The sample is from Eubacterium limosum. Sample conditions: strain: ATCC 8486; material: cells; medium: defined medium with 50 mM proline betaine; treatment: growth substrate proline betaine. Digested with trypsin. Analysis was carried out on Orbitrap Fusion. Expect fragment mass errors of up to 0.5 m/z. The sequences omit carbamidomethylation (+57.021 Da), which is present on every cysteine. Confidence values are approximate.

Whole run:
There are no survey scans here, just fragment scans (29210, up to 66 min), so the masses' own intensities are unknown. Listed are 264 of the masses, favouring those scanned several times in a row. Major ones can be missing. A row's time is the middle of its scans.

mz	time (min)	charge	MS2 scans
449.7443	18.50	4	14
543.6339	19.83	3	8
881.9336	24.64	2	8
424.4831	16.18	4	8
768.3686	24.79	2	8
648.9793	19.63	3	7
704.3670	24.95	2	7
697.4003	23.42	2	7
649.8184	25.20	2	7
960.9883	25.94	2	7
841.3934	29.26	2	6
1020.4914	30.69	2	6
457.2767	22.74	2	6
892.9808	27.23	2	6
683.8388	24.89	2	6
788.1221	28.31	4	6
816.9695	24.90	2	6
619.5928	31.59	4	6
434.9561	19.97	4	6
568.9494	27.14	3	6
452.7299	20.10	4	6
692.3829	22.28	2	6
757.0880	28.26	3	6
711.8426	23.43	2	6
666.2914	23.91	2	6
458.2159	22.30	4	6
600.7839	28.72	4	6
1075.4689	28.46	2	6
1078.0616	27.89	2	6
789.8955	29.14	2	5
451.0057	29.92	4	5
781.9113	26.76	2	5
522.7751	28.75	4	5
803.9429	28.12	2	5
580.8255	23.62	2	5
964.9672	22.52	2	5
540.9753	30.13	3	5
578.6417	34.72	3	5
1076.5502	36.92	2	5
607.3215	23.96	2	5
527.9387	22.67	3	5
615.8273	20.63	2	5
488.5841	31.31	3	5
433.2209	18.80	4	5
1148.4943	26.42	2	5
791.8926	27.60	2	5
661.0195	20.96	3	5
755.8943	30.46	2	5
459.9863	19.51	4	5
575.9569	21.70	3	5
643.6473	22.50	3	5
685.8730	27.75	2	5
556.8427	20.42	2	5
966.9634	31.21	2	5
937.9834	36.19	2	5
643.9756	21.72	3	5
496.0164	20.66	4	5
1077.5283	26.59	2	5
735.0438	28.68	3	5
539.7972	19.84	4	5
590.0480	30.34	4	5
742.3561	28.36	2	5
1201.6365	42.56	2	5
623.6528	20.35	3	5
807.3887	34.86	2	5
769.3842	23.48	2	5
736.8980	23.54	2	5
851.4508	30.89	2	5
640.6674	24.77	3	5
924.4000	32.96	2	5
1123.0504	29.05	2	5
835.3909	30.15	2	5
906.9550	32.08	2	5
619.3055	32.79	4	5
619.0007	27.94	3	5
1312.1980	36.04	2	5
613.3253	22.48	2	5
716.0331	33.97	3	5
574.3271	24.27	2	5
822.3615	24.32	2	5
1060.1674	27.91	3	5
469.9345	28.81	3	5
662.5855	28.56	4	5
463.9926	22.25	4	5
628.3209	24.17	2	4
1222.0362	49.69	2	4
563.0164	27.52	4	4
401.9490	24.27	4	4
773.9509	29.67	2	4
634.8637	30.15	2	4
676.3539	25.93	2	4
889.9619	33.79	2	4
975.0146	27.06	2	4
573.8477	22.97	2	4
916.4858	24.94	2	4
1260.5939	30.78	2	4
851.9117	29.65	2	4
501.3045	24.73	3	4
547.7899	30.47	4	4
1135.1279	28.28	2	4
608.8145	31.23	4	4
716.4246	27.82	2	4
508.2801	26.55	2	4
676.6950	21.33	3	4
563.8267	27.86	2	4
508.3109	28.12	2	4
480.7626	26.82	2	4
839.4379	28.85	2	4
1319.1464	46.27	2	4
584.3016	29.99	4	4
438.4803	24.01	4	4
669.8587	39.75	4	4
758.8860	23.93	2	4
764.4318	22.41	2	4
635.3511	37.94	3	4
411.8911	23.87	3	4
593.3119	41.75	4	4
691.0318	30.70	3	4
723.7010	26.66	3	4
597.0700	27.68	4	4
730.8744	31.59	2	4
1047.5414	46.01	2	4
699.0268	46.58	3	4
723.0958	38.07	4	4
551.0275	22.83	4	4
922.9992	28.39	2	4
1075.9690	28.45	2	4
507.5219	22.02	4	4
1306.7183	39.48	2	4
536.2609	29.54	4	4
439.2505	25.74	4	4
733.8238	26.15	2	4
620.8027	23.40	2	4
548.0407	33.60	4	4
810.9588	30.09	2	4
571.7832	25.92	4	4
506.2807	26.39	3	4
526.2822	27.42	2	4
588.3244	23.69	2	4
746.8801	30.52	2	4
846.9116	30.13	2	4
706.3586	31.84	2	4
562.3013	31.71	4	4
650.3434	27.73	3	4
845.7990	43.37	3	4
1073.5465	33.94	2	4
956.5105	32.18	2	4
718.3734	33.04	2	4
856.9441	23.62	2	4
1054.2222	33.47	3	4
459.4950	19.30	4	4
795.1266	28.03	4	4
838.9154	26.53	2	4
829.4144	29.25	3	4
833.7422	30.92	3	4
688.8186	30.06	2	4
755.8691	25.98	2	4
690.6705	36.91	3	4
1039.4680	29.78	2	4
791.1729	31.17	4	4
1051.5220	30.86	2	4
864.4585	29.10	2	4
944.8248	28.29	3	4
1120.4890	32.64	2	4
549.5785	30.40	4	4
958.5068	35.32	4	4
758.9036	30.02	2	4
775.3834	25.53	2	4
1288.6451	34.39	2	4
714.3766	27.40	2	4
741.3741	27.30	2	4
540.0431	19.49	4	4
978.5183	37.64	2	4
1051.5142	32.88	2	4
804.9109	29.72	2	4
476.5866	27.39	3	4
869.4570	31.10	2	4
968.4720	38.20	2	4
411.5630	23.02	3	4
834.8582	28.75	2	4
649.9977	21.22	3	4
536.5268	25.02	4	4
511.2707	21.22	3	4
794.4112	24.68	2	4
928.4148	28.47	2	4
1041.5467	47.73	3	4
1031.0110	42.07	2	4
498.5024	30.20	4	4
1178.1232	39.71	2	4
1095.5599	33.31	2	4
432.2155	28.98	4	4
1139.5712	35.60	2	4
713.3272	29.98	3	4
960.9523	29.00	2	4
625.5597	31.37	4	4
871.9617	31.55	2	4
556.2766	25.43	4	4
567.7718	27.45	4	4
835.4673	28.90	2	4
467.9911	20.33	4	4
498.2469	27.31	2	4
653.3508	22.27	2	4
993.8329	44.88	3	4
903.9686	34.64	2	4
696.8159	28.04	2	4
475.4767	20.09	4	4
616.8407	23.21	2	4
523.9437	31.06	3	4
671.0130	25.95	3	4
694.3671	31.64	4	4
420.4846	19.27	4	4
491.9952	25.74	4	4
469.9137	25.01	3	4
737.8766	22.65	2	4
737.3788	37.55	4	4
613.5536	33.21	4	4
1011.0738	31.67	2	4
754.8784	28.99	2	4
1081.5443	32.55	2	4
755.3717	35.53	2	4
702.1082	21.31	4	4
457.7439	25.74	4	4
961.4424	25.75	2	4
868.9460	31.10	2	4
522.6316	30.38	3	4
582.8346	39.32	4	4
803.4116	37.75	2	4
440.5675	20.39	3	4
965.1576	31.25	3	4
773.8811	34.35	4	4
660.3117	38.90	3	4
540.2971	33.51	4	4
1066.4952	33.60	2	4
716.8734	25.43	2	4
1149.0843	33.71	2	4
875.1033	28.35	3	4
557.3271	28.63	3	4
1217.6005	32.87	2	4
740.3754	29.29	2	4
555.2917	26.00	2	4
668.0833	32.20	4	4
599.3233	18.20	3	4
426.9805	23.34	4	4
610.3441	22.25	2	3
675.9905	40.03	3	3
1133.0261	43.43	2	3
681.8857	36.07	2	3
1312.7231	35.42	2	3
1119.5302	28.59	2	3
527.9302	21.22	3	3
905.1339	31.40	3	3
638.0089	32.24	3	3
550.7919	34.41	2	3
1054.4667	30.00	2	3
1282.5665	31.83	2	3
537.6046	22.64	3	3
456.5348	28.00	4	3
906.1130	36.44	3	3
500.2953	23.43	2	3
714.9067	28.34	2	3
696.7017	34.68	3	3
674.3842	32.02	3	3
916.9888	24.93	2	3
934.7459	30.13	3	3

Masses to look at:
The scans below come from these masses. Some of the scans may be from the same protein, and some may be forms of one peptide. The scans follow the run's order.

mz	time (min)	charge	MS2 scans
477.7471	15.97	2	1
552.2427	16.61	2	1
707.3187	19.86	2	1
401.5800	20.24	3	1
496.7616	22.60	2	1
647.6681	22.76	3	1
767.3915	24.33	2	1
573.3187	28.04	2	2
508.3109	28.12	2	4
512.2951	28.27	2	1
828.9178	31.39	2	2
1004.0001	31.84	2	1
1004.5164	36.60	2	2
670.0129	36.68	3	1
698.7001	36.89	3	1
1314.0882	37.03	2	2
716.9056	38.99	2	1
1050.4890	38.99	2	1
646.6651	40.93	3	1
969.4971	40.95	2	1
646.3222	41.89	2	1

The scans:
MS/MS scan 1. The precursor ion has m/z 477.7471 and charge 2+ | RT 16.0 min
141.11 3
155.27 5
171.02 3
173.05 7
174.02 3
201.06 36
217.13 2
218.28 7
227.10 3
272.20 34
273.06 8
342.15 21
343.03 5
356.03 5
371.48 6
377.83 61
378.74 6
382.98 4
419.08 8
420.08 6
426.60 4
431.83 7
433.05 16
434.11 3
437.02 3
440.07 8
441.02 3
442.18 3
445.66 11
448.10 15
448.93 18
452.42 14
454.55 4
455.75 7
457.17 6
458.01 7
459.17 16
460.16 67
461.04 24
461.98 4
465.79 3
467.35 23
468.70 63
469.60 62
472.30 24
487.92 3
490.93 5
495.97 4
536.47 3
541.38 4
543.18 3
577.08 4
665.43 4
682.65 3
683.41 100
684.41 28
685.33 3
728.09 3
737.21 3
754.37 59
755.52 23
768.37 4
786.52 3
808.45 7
Likeliest peptide: AEAPEPAAAK [moderate, 80%]; alternatively anything else [very weak, 20%]
Explained peaks:
173.05 a2
201.06 b2
218.28 y2
272.20 b3
342.15 y7++ or y4-H2O
377.83 y8++
468.70 precursor-H2O++
665.43 y7-H2O
683.41 y7
684.41 y7 isotope
754.37 y8
755.52 y8 isotope
808.45 b9

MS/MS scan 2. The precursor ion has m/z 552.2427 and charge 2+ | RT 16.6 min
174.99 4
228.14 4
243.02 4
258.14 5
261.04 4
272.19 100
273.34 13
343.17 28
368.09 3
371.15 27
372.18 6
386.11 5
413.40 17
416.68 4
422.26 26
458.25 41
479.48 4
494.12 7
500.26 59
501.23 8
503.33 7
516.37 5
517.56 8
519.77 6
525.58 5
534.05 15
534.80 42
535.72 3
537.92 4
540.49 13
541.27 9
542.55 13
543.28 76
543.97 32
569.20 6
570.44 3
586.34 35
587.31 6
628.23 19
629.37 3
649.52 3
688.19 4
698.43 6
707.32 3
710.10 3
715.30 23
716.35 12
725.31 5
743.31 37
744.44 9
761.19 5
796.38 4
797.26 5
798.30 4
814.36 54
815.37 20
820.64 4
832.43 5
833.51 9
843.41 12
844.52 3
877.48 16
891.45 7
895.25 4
Likeliest peptide: EMQEQDAPR [very strong, 99%]
Explained peaks:
174.99 y1
243.02 b2-H2O
261.04 b2
272.19 y2
343.17 y3
371.15 b3-H2O
413.40 y7-H2O++
422.26 y7++
458.25 y4
500.26 b4-H2O
501.23 b4-H2O isotope
543.28 precursor-H2O++
569.20 y5-NH3
586.34 y5
587.31 y5 isotope
628.23 b5-H2O
715.30 y6
716.35 y6 isotope
743.31 b6-H2O
744.44 b6-H2O isotope
761.19 b6
814.36 b7-H2O
815.37 b7-H2O isotope
832.43 b7
843.41 y7
844.52 y7 isotope

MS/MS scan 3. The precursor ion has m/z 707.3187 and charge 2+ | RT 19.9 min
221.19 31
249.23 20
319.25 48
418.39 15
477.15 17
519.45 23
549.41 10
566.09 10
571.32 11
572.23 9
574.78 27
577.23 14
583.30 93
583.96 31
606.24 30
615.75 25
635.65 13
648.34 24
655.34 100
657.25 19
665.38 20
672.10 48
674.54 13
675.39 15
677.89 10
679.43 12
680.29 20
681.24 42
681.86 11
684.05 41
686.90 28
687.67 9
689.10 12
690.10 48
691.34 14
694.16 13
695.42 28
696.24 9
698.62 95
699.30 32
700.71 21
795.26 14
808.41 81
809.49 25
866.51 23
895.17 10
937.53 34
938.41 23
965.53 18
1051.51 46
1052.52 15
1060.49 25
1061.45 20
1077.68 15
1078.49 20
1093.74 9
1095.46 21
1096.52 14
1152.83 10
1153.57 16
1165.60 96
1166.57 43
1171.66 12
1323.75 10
Likeliest peptide: TFNNECETVTAK [very strong, 99%]
Explained peaks:
221.19 a2
249.23 b2
319.25 y3
418.39 y4
477.15 b4
519.45 y5
583.30 y10++
606.24 b5
648.34 y6
698.62 precursor-H2O++
699.30 precursor-NH3++
808.41 y7
809.49 y7 isotope
937.53 y8
938.41 y8 isotope
1051.51 y9
1052.52 y9 isotope
1078.49 b9-NH3
1095.46 b9
1096.52 b9 isotope
1165.60 y10
1166.57 y10 isotope

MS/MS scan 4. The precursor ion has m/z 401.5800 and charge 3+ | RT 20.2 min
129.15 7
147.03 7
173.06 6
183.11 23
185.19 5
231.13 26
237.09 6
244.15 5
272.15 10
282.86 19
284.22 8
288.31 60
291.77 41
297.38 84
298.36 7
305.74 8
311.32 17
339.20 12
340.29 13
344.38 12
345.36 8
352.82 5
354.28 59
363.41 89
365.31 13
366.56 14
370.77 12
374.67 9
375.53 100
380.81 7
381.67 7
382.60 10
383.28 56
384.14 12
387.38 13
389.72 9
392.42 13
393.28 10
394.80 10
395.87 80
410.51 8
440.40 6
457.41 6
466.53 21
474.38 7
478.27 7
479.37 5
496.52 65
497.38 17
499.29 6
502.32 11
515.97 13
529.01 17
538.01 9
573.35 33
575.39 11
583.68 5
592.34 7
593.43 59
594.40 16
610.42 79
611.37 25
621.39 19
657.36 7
Likeliest peptide: DGVKPLPIVHK [very strong, 99%]
Explained peaks:
129.15 y1-H2O
173.06 b2
244.15 a3
272.15 b3
284.22 y2
297.38 y5++
305.74 b6++
363.41 y10+++
365.31 y3-H2O
383.28 y3
384.14 y3 isotope
395.87 precursor-H2O+++
466.53 y8++
496.52 y4
515.97 y9++
529.01 b10++
593.43 y5
594.40 y5 isotope
610.42 b6
611.37 b6 isotope

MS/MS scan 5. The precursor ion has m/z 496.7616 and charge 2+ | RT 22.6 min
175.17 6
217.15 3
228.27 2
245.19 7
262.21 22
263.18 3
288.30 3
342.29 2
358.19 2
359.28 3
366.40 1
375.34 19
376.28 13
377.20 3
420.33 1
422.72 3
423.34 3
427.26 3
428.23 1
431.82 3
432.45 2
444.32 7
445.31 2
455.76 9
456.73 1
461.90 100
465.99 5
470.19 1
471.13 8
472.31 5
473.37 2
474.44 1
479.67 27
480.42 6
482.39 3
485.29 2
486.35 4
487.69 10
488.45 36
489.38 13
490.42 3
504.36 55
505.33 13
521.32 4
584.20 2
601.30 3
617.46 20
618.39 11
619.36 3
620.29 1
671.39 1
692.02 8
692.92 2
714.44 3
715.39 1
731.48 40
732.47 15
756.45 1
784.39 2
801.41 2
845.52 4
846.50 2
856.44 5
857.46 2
Likeliest peptide: FNNIESIR [very strong, 99%]
Explained peaks:
175.17 y1
245.19 b2-NH3
262.21 b2
288.30 y2
359.28 b3-NH3
375.34 y3
376.28 b3
377.20 b3 isotope
423.34 y7++
486.35 y4-H2O
487.69 precursor-H2O++
504.36 y4
505.33 y4 isotope
601.30 b5-NH3
617.46 y5
618.39 b5
619.36 b5 isotope
714.44 y6-NH3
715.39 y6-NH3 isotope
731.48 y6
732.47 y6 isotope
845.52 y7
846.50 y7 isotope

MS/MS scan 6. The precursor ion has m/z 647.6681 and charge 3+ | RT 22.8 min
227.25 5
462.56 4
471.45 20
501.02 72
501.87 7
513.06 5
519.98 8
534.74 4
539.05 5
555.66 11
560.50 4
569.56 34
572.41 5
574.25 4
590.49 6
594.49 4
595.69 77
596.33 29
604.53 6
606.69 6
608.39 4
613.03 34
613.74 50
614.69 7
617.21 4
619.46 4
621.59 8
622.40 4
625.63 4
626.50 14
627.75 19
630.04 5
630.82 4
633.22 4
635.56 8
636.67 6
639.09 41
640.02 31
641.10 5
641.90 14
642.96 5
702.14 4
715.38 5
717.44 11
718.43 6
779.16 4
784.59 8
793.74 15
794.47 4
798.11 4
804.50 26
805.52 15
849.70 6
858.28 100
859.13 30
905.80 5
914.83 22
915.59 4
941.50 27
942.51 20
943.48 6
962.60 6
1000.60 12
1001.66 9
Likeliest peptide: ILEENRGEPVSGEALAEK [very strong, 99%]
Explained peaks:
227.25 b2
471.45 b8++
501.02 y10++
519.98 b9++
569.56 b10++
613.03 b11++
717.44 y7
718.43 y7 isotope
793.74 y15++
794.47 b7-H2O
798.11 b15++
804.50 y8
805.52 y8 isotope
858.28 y16++
914.83 y17++
941.50 b8
942.51 b8 isotope
1000.60 y10
1001.66 y10 isotope

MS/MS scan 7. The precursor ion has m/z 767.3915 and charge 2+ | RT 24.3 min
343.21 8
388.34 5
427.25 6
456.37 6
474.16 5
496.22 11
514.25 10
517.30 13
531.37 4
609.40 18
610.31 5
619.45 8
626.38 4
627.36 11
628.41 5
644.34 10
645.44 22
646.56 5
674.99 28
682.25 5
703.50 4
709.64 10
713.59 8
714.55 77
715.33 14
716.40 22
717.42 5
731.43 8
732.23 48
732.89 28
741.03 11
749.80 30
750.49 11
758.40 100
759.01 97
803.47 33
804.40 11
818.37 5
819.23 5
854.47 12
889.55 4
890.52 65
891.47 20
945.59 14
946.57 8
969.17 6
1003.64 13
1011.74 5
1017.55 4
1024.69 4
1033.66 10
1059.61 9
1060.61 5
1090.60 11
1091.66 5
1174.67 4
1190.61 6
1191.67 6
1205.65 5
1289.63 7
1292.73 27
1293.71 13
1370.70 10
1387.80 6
Likeliest peptide: QISDSLSSAQEQIK [very strong, 99%]
Explained peaks:
388.34 y3
427.25 b4-NH3
514.25 b5-NH3
517.30 y4
531.37 b5
626.38 b6-H2O
627.36 b6-NH3 or y5-H2O
644.34 b6
645.44 y5
646.56 y5 isotope
716.40 y6
717.42 y6 isotope
731.43 b7
758.40 precursor-H2O++
803.47 y7
804.40 y7 isotope
818.37 b8
889.55 b9
890.52 y8
891.47 y8 isotope
1003.64 y9
1017.55 b10
1090.60 y10
1091.66 y10 isotope
1205.65 y11
1292.73 y12
1293.71 y12 isotope
1370.70 b13-NH3

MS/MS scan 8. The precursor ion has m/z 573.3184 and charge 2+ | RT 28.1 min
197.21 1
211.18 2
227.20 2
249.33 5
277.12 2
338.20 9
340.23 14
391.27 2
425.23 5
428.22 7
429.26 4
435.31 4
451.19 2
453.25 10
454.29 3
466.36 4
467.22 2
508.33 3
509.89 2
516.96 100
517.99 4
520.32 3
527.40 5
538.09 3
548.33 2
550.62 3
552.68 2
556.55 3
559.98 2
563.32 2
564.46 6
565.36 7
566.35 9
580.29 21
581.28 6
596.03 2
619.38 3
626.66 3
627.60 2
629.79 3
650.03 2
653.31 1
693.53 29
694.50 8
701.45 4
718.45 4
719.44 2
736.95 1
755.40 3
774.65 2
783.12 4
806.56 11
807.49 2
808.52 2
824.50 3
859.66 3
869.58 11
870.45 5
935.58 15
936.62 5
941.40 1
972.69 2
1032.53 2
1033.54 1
Likeliest peptide: LPEILNQYR [very strong, 99%]
Explained peaks:
211.18 b2
338.20 y2
340.23 b3
435.31 b4-H2O
453.25 b4
454.29 b4 isotope
466.36 y3
467.22 y3 isotope
516.96 y8++
548.33 b5-H2O
564.46 precursor-H2O++
566.35 b5
580.29 y4
581.28 y4 isotope
693.53 y5
694.50 y5 isotope
806.56 y6
807.49 y6 isotope
935.58 y7
936.62 y7 isotope
1032.53 y8
1033.54 y8 isotope

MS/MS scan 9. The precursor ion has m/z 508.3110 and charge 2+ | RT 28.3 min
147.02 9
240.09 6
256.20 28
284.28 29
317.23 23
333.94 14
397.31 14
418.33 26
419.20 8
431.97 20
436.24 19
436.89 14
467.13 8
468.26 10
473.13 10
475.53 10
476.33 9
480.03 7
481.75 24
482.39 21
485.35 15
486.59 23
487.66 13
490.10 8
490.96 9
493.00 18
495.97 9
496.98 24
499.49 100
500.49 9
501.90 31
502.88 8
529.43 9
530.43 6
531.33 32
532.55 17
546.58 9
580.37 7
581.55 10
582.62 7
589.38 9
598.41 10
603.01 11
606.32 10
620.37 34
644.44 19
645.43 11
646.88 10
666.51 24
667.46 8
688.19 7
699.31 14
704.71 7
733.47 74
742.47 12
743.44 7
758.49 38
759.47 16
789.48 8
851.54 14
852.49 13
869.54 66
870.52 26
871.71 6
Likeliest peptide: GSINLITGIK [very strong, 99%]
Explained peaks:
147.02 y1
240.09 b3-H2O
317.23 y3
418.33 y4
419.20 y4 isotope
467.13 b5-H2O
468.26 b5-NH3
480.03 y9++
485.35 b5
499.49 precursor-H2O++
531.33 y5
580.37 b6-H2O
598.41 b6
644.44 y6
645.43 y6 isotope
758.49 y7
759.47 y7 isotope
851.54 b9-H2O
869.54 b9
870.52 b9 isotope

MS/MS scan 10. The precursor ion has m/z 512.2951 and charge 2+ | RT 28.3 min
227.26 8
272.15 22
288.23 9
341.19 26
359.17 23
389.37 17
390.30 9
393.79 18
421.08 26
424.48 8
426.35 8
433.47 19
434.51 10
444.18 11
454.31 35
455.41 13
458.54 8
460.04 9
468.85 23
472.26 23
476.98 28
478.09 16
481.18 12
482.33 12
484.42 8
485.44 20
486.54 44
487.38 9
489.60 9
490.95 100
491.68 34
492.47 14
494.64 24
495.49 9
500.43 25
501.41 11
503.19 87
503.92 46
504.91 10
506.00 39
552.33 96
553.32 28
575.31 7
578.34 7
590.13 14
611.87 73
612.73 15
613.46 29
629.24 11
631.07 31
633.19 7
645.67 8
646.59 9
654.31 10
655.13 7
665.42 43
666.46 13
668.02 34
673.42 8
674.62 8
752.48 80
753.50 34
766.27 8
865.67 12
Likeliest peptide: TGLSIYTLR [very strong, 99%]
Explained peaks:
272.15 b3
288.23 y2
341.19 b4-H2O
359.17 b4
389.37 y3
433.47 y7++
454.31 b5-H2O
455.41 b5-H2O isotope
472.26 b5
503.19 precursor-H2O++
552.33 y4
553.32 y4 isotope
665.42 y5
666.46 y5 isotope
752.48 y6
753.50 y6 isotope

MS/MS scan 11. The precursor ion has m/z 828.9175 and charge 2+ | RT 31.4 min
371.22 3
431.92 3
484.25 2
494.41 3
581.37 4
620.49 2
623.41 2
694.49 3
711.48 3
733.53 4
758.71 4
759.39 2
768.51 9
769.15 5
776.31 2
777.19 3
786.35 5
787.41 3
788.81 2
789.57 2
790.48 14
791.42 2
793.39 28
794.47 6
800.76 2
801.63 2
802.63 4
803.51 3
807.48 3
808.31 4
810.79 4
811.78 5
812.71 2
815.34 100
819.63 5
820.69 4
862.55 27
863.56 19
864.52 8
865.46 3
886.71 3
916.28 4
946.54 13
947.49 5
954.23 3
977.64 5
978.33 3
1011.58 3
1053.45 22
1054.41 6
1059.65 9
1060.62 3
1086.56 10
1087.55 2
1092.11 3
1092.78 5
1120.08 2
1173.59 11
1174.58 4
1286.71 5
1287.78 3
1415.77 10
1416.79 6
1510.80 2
Likeliest peptide: LQELNLCYEYALK [very strong, 99%]
Explained peaks:
371.22 b3
484.25 b4
494.41 y4
581.37 b5-NH3
623.41 y5
694.49 b6-NH3
711.48 b6
768.51 y6-H2O
946.54 y7
947.49 y7 isotope
1059.65 y8
1060.62 y8 isotope
1173.59 y9
1174.58 y9 isotope
1286.71 y10
1287.78 y10 isotope
1415.77 y11
1416.79 y11 isotope
1510.80 b12

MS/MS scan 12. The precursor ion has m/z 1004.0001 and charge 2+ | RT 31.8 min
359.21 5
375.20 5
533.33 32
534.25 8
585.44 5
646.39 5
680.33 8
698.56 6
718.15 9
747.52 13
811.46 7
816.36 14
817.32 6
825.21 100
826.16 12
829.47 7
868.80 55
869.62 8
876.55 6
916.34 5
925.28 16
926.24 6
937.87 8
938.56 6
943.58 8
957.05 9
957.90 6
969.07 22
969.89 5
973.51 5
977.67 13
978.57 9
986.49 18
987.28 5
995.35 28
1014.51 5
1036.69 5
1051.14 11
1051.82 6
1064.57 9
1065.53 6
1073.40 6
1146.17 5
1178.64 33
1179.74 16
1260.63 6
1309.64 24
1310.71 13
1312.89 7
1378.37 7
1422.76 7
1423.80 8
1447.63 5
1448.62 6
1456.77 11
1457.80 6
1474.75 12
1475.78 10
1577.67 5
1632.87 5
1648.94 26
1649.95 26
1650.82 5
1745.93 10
Likeliest peptide: SALSPELMNSTETISALDK [very strong, 99%]
Explained peaks:
359.21 b4
375.20 y3
533.33 y5
534.25 y5 isotope
585.44 b6
646.39 y6
680.33 b7-H2O
698.56 b7
747.52 y7
811.46 b8-H2O
825.21 y15++
829.47 b8
868.80 y16++
876.55 y8
925.28 y17++
943.58 b9
977.67 y9
978.57 y9 isotope
995.35 precursor-H2O++
1064.57 y10
1065.53 y10 isotope
1178.64 y11
1179.74 y11 isotope
1260.63 b12
1309.64 y12
1310.71 y12 isotope
1422.76 y13
1423.80 y13 isotope
1456.77 b14-H2O
1474.75 b14
1475.78 b14 isotope
1632.87 b16
1648.94 y15
1649.95 y15 isotope
1745.93 b17

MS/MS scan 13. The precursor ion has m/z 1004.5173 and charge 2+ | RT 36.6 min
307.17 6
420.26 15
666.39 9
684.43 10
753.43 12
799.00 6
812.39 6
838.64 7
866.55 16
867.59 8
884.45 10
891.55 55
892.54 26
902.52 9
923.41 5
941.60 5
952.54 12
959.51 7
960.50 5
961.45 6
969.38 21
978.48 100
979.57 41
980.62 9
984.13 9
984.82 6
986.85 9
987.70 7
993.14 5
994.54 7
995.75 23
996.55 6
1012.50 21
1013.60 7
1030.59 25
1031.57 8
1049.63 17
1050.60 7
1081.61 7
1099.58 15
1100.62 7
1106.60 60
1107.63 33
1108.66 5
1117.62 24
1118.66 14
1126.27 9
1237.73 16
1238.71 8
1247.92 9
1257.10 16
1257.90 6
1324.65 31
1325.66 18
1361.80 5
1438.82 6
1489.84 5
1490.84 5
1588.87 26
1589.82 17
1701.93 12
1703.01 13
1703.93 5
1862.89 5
Likeliest peptide: GLIEASLSMGASPFQVICK [very strong, 99%]
Explained peaks:
307.17 y2
420.26 y3
666.39 b7-H2O
684.43 b7
753.43 b8-H2O
884.45 b9-H2O
891.55 y7
892.54 y7 isotope
902.52 b9
941.60 b10-H2O
959.51 b10
961.45 y8-NH3
978.48 y8
979.57 y8 isotope
995.75 precursor-H2O++
1012.50 b11-H2O
1013.60 b11-H2O isotope
1030.59 b11
1049.63 y9
1050.60 y9 isotope
1099.58 b12-H2O
1106.60 y10
1107.63 y10 isotope
1117.62 b12
1118.66 b12 isotope
1237.73 y11
1238.71 y11 isotope
1324.65 y12
1325.66 y12 isotope
1361.80 b14
1489.84 b15
1490.84 b15 isotope
1588.87 b16
1589.82 b16 isotope
1701.93 b17
1703.01 b17 isotope

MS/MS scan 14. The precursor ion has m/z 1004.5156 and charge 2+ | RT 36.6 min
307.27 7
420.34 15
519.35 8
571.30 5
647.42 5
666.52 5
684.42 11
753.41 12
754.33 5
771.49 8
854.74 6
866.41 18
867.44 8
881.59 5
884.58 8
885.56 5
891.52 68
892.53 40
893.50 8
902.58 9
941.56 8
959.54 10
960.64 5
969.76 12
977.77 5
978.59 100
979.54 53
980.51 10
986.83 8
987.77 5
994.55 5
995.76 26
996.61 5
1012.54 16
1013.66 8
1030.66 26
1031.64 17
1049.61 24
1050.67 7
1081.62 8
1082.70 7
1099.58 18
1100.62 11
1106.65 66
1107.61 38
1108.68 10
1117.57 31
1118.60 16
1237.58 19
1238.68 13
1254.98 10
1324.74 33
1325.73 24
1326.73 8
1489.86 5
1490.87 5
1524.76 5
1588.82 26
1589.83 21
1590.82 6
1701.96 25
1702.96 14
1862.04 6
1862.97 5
The same precursor as scan 13 and at about the same time. Shared peaks include that scan's y2, y3, y7, y8, y9, y10, y11 and y12.
Likeliest peptide: GLIEASLSMGASPFQVICK [very strong, 99%]
Explained peaks:
307.27 y2
420.34 y3
519.35 y4
571.30 b6
647.42 y5
666.52 b7-H2O
684.42 b7
753.41 b8-H2O
754.33 b8-H2O isotope
771.49 b8
884.58 b9-H2O
885.56 b9-H2O isotope
891.52 y7
892.53 y7 isotope
902.58 b9
941.56 b10-H2O
959.54 b10
978.59 y8
979.54 y8 isotope
995.76 precursor-H2O++
1012.54 b11-H2O
1013.66 b11-H2O isotope
1030.66 b11
1049.61 y9
1050.67 y9 isotope
1099.58 b12-H2O
1100.62 b12-H2O isotope
1106.65 y10
1107.61 y10 isotope
1117.57 b12
1118.60 b12 isotope
1237.58 y11
1238.68 y11 isotope
1324.74 y12
1325.73 y12 isotope
1489.86 b15
1490.87 b15 isotope
1524.76 y14
1588.82 b16
1589.83 b16 isotope
1701.96 b17
1702.96 b17 isotope
1862.04 b18
1862.97 b18 isotope

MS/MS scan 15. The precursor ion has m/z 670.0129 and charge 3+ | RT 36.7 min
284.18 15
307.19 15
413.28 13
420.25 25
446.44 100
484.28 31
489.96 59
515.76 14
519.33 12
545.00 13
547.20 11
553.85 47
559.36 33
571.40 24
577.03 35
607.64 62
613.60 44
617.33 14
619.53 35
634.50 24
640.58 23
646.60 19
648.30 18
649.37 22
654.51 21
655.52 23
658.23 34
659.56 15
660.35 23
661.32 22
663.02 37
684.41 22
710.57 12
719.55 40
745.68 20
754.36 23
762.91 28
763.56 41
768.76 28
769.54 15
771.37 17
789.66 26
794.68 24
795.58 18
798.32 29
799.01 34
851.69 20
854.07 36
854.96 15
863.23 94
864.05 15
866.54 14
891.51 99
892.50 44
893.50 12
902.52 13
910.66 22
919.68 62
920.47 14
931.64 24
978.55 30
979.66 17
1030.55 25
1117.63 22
The same neutral mass as scan 14, at another charge and at about the same time. The peaks in common include that scan's b9, b11, b12, y2, y3, y4, y7 and y8.
Likeliest peptide: GLIEASLSMGASPFQVICK [very strong, 99%]
Explained peaks:
284.18 b3
307.19 y2
413.28 b4
420.25 y3
446.44 y7++
484.28 b5
489.96 y8++
515.76 b11++
519.33 y4
553.85 y10++
559.36 b12++
571.40 b6
607.64 b13++
619.53 y11++
663.02 y12++
684.41 b7
719.55 y13++
745.68 b15++
762.91 y14++
771.37 b8
798.32 y15++
851.69 b17++
863.23 y16++
891.51 y7
892.50 y7 isotope
902.52 b9
919.68 y17++
931.64 b18++
978.55 y8
979.66 y8 isotope
1030.55 b11
1117.63 b12

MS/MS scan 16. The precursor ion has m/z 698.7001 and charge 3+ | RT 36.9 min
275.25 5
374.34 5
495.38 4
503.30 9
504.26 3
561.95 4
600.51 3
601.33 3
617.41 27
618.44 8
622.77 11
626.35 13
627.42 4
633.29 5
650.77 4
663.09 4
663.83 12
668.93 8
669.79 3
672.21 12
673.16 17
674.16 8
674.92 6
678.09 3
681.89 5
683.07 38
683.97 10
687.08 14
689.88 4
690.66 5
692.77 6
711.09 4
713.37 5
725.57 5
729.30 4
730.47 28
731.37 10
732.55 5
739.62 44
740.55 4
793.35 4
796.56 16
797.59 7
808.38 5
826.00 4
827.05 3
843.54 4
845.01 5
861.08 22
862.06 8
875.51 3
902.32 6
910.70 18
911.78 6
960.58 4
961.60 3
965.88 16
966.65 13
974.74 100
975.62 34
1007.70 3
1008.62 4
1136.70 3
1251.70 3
Likeliest peptide: REFFNVTLDEIINEVQK [very strong, 99%]
Explained peaks:
275.25 y2
374.34 y3
503.30 y4
561.95 b9++
617.41 y5
618.44 y5 isotope
626.35 b10++
683.07 b11++
730.47 y6
731.37 y6 isotope
739.62 b12++
793.35 b6
796.56 b13++
843.54 y7
861.08 b14++
910.70 b15++
965.88 b16-H2O++ or b16-NH3++
974.74 b16++
1007.70 b8
1251.70 b10

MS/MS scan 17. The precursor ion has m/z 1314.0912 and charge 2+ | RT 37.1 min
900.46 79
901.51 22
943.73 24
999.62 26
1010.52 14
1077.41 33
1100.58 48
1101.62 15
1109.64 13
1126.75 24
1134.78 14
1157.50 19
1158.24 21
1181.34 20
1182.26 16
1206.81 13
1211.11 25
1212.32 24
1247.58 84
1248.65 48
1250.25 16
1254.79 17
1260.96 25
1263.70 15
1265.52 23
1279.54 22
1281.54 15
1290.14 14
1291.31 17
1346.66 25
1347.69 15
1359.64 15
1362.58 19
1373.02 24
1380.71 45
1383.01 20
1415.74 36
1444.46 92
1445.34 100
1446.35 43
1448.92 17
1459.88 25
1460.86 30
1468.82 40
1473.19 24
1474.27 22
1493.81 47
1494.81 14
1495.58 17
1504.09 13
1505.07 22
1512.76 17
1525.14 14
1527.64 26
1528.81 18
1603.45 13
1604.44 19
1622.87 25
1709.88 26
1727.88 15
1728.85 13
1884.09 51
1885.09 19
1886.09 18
Likeliest peptide: TLVCQDCGAEFVFTVGEQEFYK [very strong, 99%]
Explained peaks:
900.46 y7
901.51 y7 isotope
999.62 y8
1077.41 y18++
1100.58 y9
1101.62 y9 isotope
1157.50 y19++
1247.58 y10
1248.65 y10 isotope
1263.70 y21++ or b11-H2O
1281.54 b11
1346.66 y11
1347.69 y11 isotope
1362.58 b12-H2O
1380.71 b12
1493.81 y12
1494.81 y12 isotope
1527.64 b13
1528.81 b13 isotope
1622.87 y13
1709.88 b15-H2O
1727.88 b15
1728.85 b15 isotope

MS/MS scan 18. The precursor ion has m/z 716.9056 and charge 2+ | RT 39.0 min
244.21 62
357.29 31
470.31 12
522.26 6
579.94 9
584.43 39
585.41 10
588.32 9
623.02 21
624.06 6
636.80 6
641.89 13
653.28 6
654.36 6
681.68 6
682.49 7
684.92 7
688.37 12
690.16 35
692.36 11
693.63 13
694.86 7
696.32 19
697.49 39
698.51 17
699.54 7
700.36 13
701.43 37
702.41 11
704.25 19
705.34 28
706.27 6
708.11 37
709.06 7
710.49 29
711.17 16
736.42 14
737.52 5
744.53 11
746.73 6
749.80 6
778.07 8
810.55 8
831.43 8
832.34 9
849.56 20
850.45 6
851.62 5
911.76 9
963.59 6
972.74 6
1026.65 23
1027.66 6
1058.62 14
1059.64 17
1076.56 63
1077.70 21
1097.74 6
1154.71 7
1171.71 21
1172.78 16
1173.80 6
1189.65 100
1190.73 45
Likeliest peptide: TSFADTLLNIIPK [very strong, 99%]
Explained peaks:
244.21 y2
357.29 y3
470.31 y4
522.26 b5
584.43 y5
585.41 y5 isotope
623.02 y11++
697.49 y6
698.51 y6 isotope
708.11 precursor-H2O++
736.42 b7
737.52 b7 isotope
810.55 y7
831.43 b8-H2O
849.56 b8
850.45 b8 isotope
911.76 y8
963.59 b9
1026.65 y9
1027.66 y9 isotope
1058.62 b10-H2O
1059.64 b10-NH3
1076.56 b10
1077.70 b10 isotope
1097.74 y10
1171.71 b11-H2O
1172.78 b11-H2O isotope
1189.65 b11
1190.73 b11 isotope

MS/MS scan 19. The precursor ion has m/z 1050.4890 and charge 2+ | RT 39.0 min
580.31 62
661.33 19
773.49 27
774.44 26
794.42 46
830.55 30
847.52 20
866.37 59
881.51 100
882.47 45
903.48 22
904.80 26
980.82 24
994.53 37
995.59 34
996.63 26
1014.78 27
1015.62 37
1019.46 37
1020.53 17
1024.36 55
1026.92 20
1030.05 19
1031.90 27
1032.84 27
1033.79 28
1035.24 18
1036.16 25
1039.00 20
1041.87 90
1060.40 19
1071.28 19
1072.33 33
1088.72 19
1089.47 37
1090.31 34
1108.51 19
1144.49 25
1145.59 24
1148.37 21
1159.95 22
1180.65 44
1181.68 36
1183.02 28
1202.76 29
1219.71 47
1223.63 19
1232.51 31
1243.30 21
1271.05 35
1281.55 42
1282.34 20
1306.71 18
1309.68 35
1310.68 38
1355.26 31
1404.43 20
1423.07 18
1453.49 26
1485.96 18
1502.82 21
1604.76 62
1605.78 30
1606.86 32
Likeliest peptide: QFTDADLEWLSTICCLK [strong, 90%]
Explained peaks:
580.31 y4
661.33 b6-NH3
773.49 b7-H2O
794.42 y6
881.51 y7
882.47 y7 isotope
903.48 b8-NH3
994.53 y8
1041.87 precursor-H2O++
1089.47 b9-NH3
1180.65 y9
1181.68 y9 isotope
1219.71 b10
1306.71 b11
1309.68 y10
1502.82 b13-H2O

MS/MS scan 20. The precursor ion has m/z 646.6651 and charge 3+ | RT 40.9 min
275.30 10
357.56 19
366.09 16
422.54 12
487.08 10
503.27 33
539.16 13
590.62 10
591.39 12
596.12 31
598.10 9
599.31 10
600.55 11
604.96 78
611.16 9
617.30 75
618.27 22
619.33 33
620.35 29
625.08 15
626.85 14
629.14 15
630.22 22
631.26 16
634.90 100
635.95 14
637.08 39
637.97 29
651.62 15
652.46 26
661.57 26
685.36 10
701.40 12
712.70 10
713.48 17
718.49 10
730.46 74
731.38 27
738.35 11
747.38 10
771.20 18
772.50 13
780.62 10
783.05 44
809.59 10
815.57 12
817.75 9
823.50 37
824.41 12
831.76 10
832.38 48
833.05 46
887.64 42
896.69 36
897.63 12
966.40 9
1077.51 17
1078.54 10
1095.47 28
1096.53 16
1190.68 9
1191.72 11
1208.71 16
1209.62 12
Compared with scan 16, this peptide measures about 156.10 Da lighter. Shared peaks include scan 16's y2, y4, y5 and y6. Moved by the same mass, divided by the ion's charge: scan 16's b10 to 1095.47 (b9 here), b11++ to 604.96 (b10++ here), b12++ to 661.57 (b11++ here), b13++ to 718.49 (b12++ here), b14++ to 783.05 (b13++ here).
Likeliest peptide: EFFNVTLDEIINEVQK [very strong, 99%]
Explained peaks:
275.30 y2
487.08 y8++
503.27 y4
599.31 y5-H2O
604.96 b10++
617.30 y5
618.27 y5 isotope
619.33 b5-H2O
651.62 y11++
652.46 b11-H2O++
661.57 b11++
718.49 b12++
730.46 y6
731.38 y6 isotope
738.35 b6
783.05 b13++
823.50 b14-H2O++
832.38 b14++
887.64 b15-H2O++
896.69 b15++
966.40 b8
1077.51 b9-H2O
1078.54 b9-H2O isotope
1095.47 b9
1096.53 b9 isotope
1208.71 b10
1209.62 b10 isotope

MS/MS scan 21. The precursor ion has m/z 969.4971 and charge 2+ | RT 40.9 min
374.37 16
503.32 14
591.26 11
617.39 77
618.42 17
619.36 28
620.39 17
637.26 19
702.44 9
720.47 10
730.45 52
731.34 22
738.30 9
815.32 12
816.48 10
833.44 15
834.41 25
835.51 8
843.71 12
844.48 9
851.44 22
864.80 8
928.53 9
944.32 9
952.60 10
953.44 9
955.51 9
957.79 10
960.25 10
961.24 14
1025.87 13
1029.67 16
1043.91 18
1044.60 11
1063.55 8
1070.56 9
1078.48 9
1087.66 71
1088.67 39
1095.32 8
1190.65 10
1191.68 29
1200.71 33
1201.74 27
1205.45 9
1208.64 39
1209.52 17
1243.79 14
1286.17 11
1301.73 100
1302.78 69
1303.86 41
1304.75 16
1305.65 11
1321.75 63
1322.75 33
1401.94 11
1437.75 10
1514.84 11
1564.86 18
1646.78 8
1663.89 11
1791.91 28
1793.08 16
The same neutral mass as scan 20, at another charge and at about the same time. Recurring here: scan 20's b6, b9, b10, y4, y5 and y6.
Likeliest peptide: EFFNVTLDEIINEVQK [very strong, 99%]
Explained peaks:
374.37 y3
503.32 y4
617.39 y5
618.42 y5 isotope
619.36 b5-H2O
637.26 b5
720.47 b6-H2O
730.45 y6
731.34 y6 isotope
738.30 b6
833.44 b7-H2O
834.41 b7-NH3
835.51 b7-NH3 isotope
851.44 b7
955.51 y8-NH3
1070.56 y9-NH3
1078.48 b9-NH3
1087.66 y9
1088.67 y9 isotope
1095.32 b9
1190.65 b10-H2O
1191.68 b10-NH3
1200.71 y10
1201.74 y10 isotope
1208.64 b10
1209.52 b10 isotope
1301.73 y11
1302.78 y11 isotope
1321.75 b11
1322.75 b11 isotope
1514.84 y13
1564.86 b13
1646.78 b14-NH3
1663.89 b14
1791.91 b15
1793.08 b15 isotope

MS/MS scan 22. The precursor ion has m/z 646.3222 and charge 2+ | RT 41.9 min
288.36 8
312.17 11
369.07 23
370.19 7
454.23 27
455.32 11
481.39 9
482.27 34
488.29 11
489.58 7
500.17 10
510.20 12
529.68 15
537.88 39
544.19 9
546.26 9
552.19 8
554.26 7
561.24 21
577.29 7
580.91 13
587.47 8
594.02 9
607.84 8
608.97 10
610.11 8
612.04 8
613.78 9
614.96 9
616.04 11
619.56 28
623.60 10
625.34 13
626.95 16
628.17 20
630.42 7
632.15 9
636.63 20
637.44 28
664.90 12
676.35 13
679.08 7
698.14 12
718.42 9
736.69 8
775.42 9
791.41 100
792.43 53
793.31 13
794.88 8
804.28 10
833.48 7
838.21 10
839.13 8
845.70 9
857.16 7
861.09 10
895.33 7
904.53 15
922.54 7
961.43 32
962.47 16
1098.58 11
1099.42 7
Likeliest peptide: no reliable match

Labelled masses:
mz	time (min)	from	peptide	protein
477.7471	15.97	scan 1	AEAPEPAAAK (uncertain)	MerR family transcriptional regulator (A0AAC9QRN8), if the peptide is right
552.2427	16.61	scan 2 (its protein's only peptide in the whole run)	EMQEQDAPR	rimI (rests on one peptide)
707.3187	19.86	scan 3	TFNNECETVTAK	Bacteriophage T5 Orf172 DNA-binding domain-containing protein (A0AAC9QV25)
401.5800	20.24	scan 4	DGVKPLPIVHK	ABC transporter permease (A0AAC9QUQ8)
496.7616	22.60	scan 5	FNNIESIR	Bacteriophage T5 Orf172 DNA-binding domain-containing protein (A0AAC9QV25)
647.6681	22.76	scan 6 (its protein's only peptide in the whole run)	ILEENRGEPVSGEALAEK	birA (rests on one peptide)
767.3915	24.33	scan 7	QISDSLSSAQEQIK	Bacteriophage T5 Orf172 DNA-binding domain-containing protein (A0AAC9QV25)
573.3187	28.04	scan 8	LPEILNQYR	NAD(P)H-dependent oxidoreductase subunit E (A0AAC9W4A6)
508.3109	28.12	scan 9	GSINLITGIK	NAD(P)H-dependent oxidoreductase subunit E (A0AAC9W4A6)
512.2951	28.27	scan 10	TGLSIYTLR	MerR family transcriptional regulator (A0AAC9QRN8)
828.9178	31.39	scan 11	LQELNLCYEYALK	Bacteriophage T5 Orf172 DNA-binding domain-containing protein (A0AAC9QV25)
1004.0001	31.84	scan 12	SALSPELMNSTETISALDK	Bacteriophage T5 Orf172 DNA-binding domain-containing protein (A0AAC9QV25)
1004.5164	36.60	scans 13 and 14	GLIEASLSMGASPFQVICK	ABC transporter permease (A0AAC9QUQ8)
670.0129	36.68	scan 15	GLIEASLSMGASPFQVICK	ABC transporter permease (A0AAC9QUQ8)
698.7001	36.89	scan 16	REFFNVTLDEIINEVQK	Bacteriophage T5 Orf172 DNA-binding domain-containing protein (A0AAC9QV25)
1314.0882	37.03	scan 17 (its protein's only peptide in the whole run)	TLVCQDCGAEFVFTVGEQEFYK	Cytochrome C551 (A0AAC9QWZ1) (rests on one peptide)
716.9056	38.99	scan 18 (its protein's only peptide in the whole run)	TSFADTLLNIIPK	Dicarboxylate/amino acid:cation symporter (A0AAC9QTD5) (rests on one peptide)
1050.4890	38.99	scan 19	QFTDADLEWLSTICCLK	MerR family transcriptional regulator (A0AAC9QRN8)
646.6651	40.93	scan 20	EFFNVTLDEIINEVQK	Bacteriophage T5 Orf172 DNA-binding domain-containing protein (A0AAC9QV25)
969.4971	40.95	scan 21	EFFNVTLDEIINEVQK	Bacteriophage T5 Orf172 DNA-binding domain-containing protein (A0AAC9QV25)
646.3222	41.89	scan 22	unlabelled	-

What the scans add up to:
- Scans 3, 5, 7, 11, 12, 16, 20 and 21: 7 peptides of Bacteriophage T5 Orf172 DNA-binding domain-containing protein (B2M23_11170, A0AAC9QV25). These scans cover residues 10-23, 54-72, 179-190, 193-200, 230-242 and 410-426 of its 457 residues.
- Scans 4, 13, 14 and 15: 2 peptides of ABC transporter permease (B2M23_12515, A0AAC9QUQ8). These scans cover residues 45-55 and 119-137 of its 219 residues.
- Scans 8 and 9: 2 peptides of NAD(P)H-dependent oxidoreductase subunit E (B2M23_16035, A0AAC9W4A6). These scans cover residues 88-97 and 145-153 of its 162 residues.
- Scans 10 and 19: 2 peptides of MerR family transcriptional regulator (B2M23_02035, A0AAC9QRN8). These scans cover residues 13-21 and 41-57 of its 152 residues. Scan 1 may belong here too.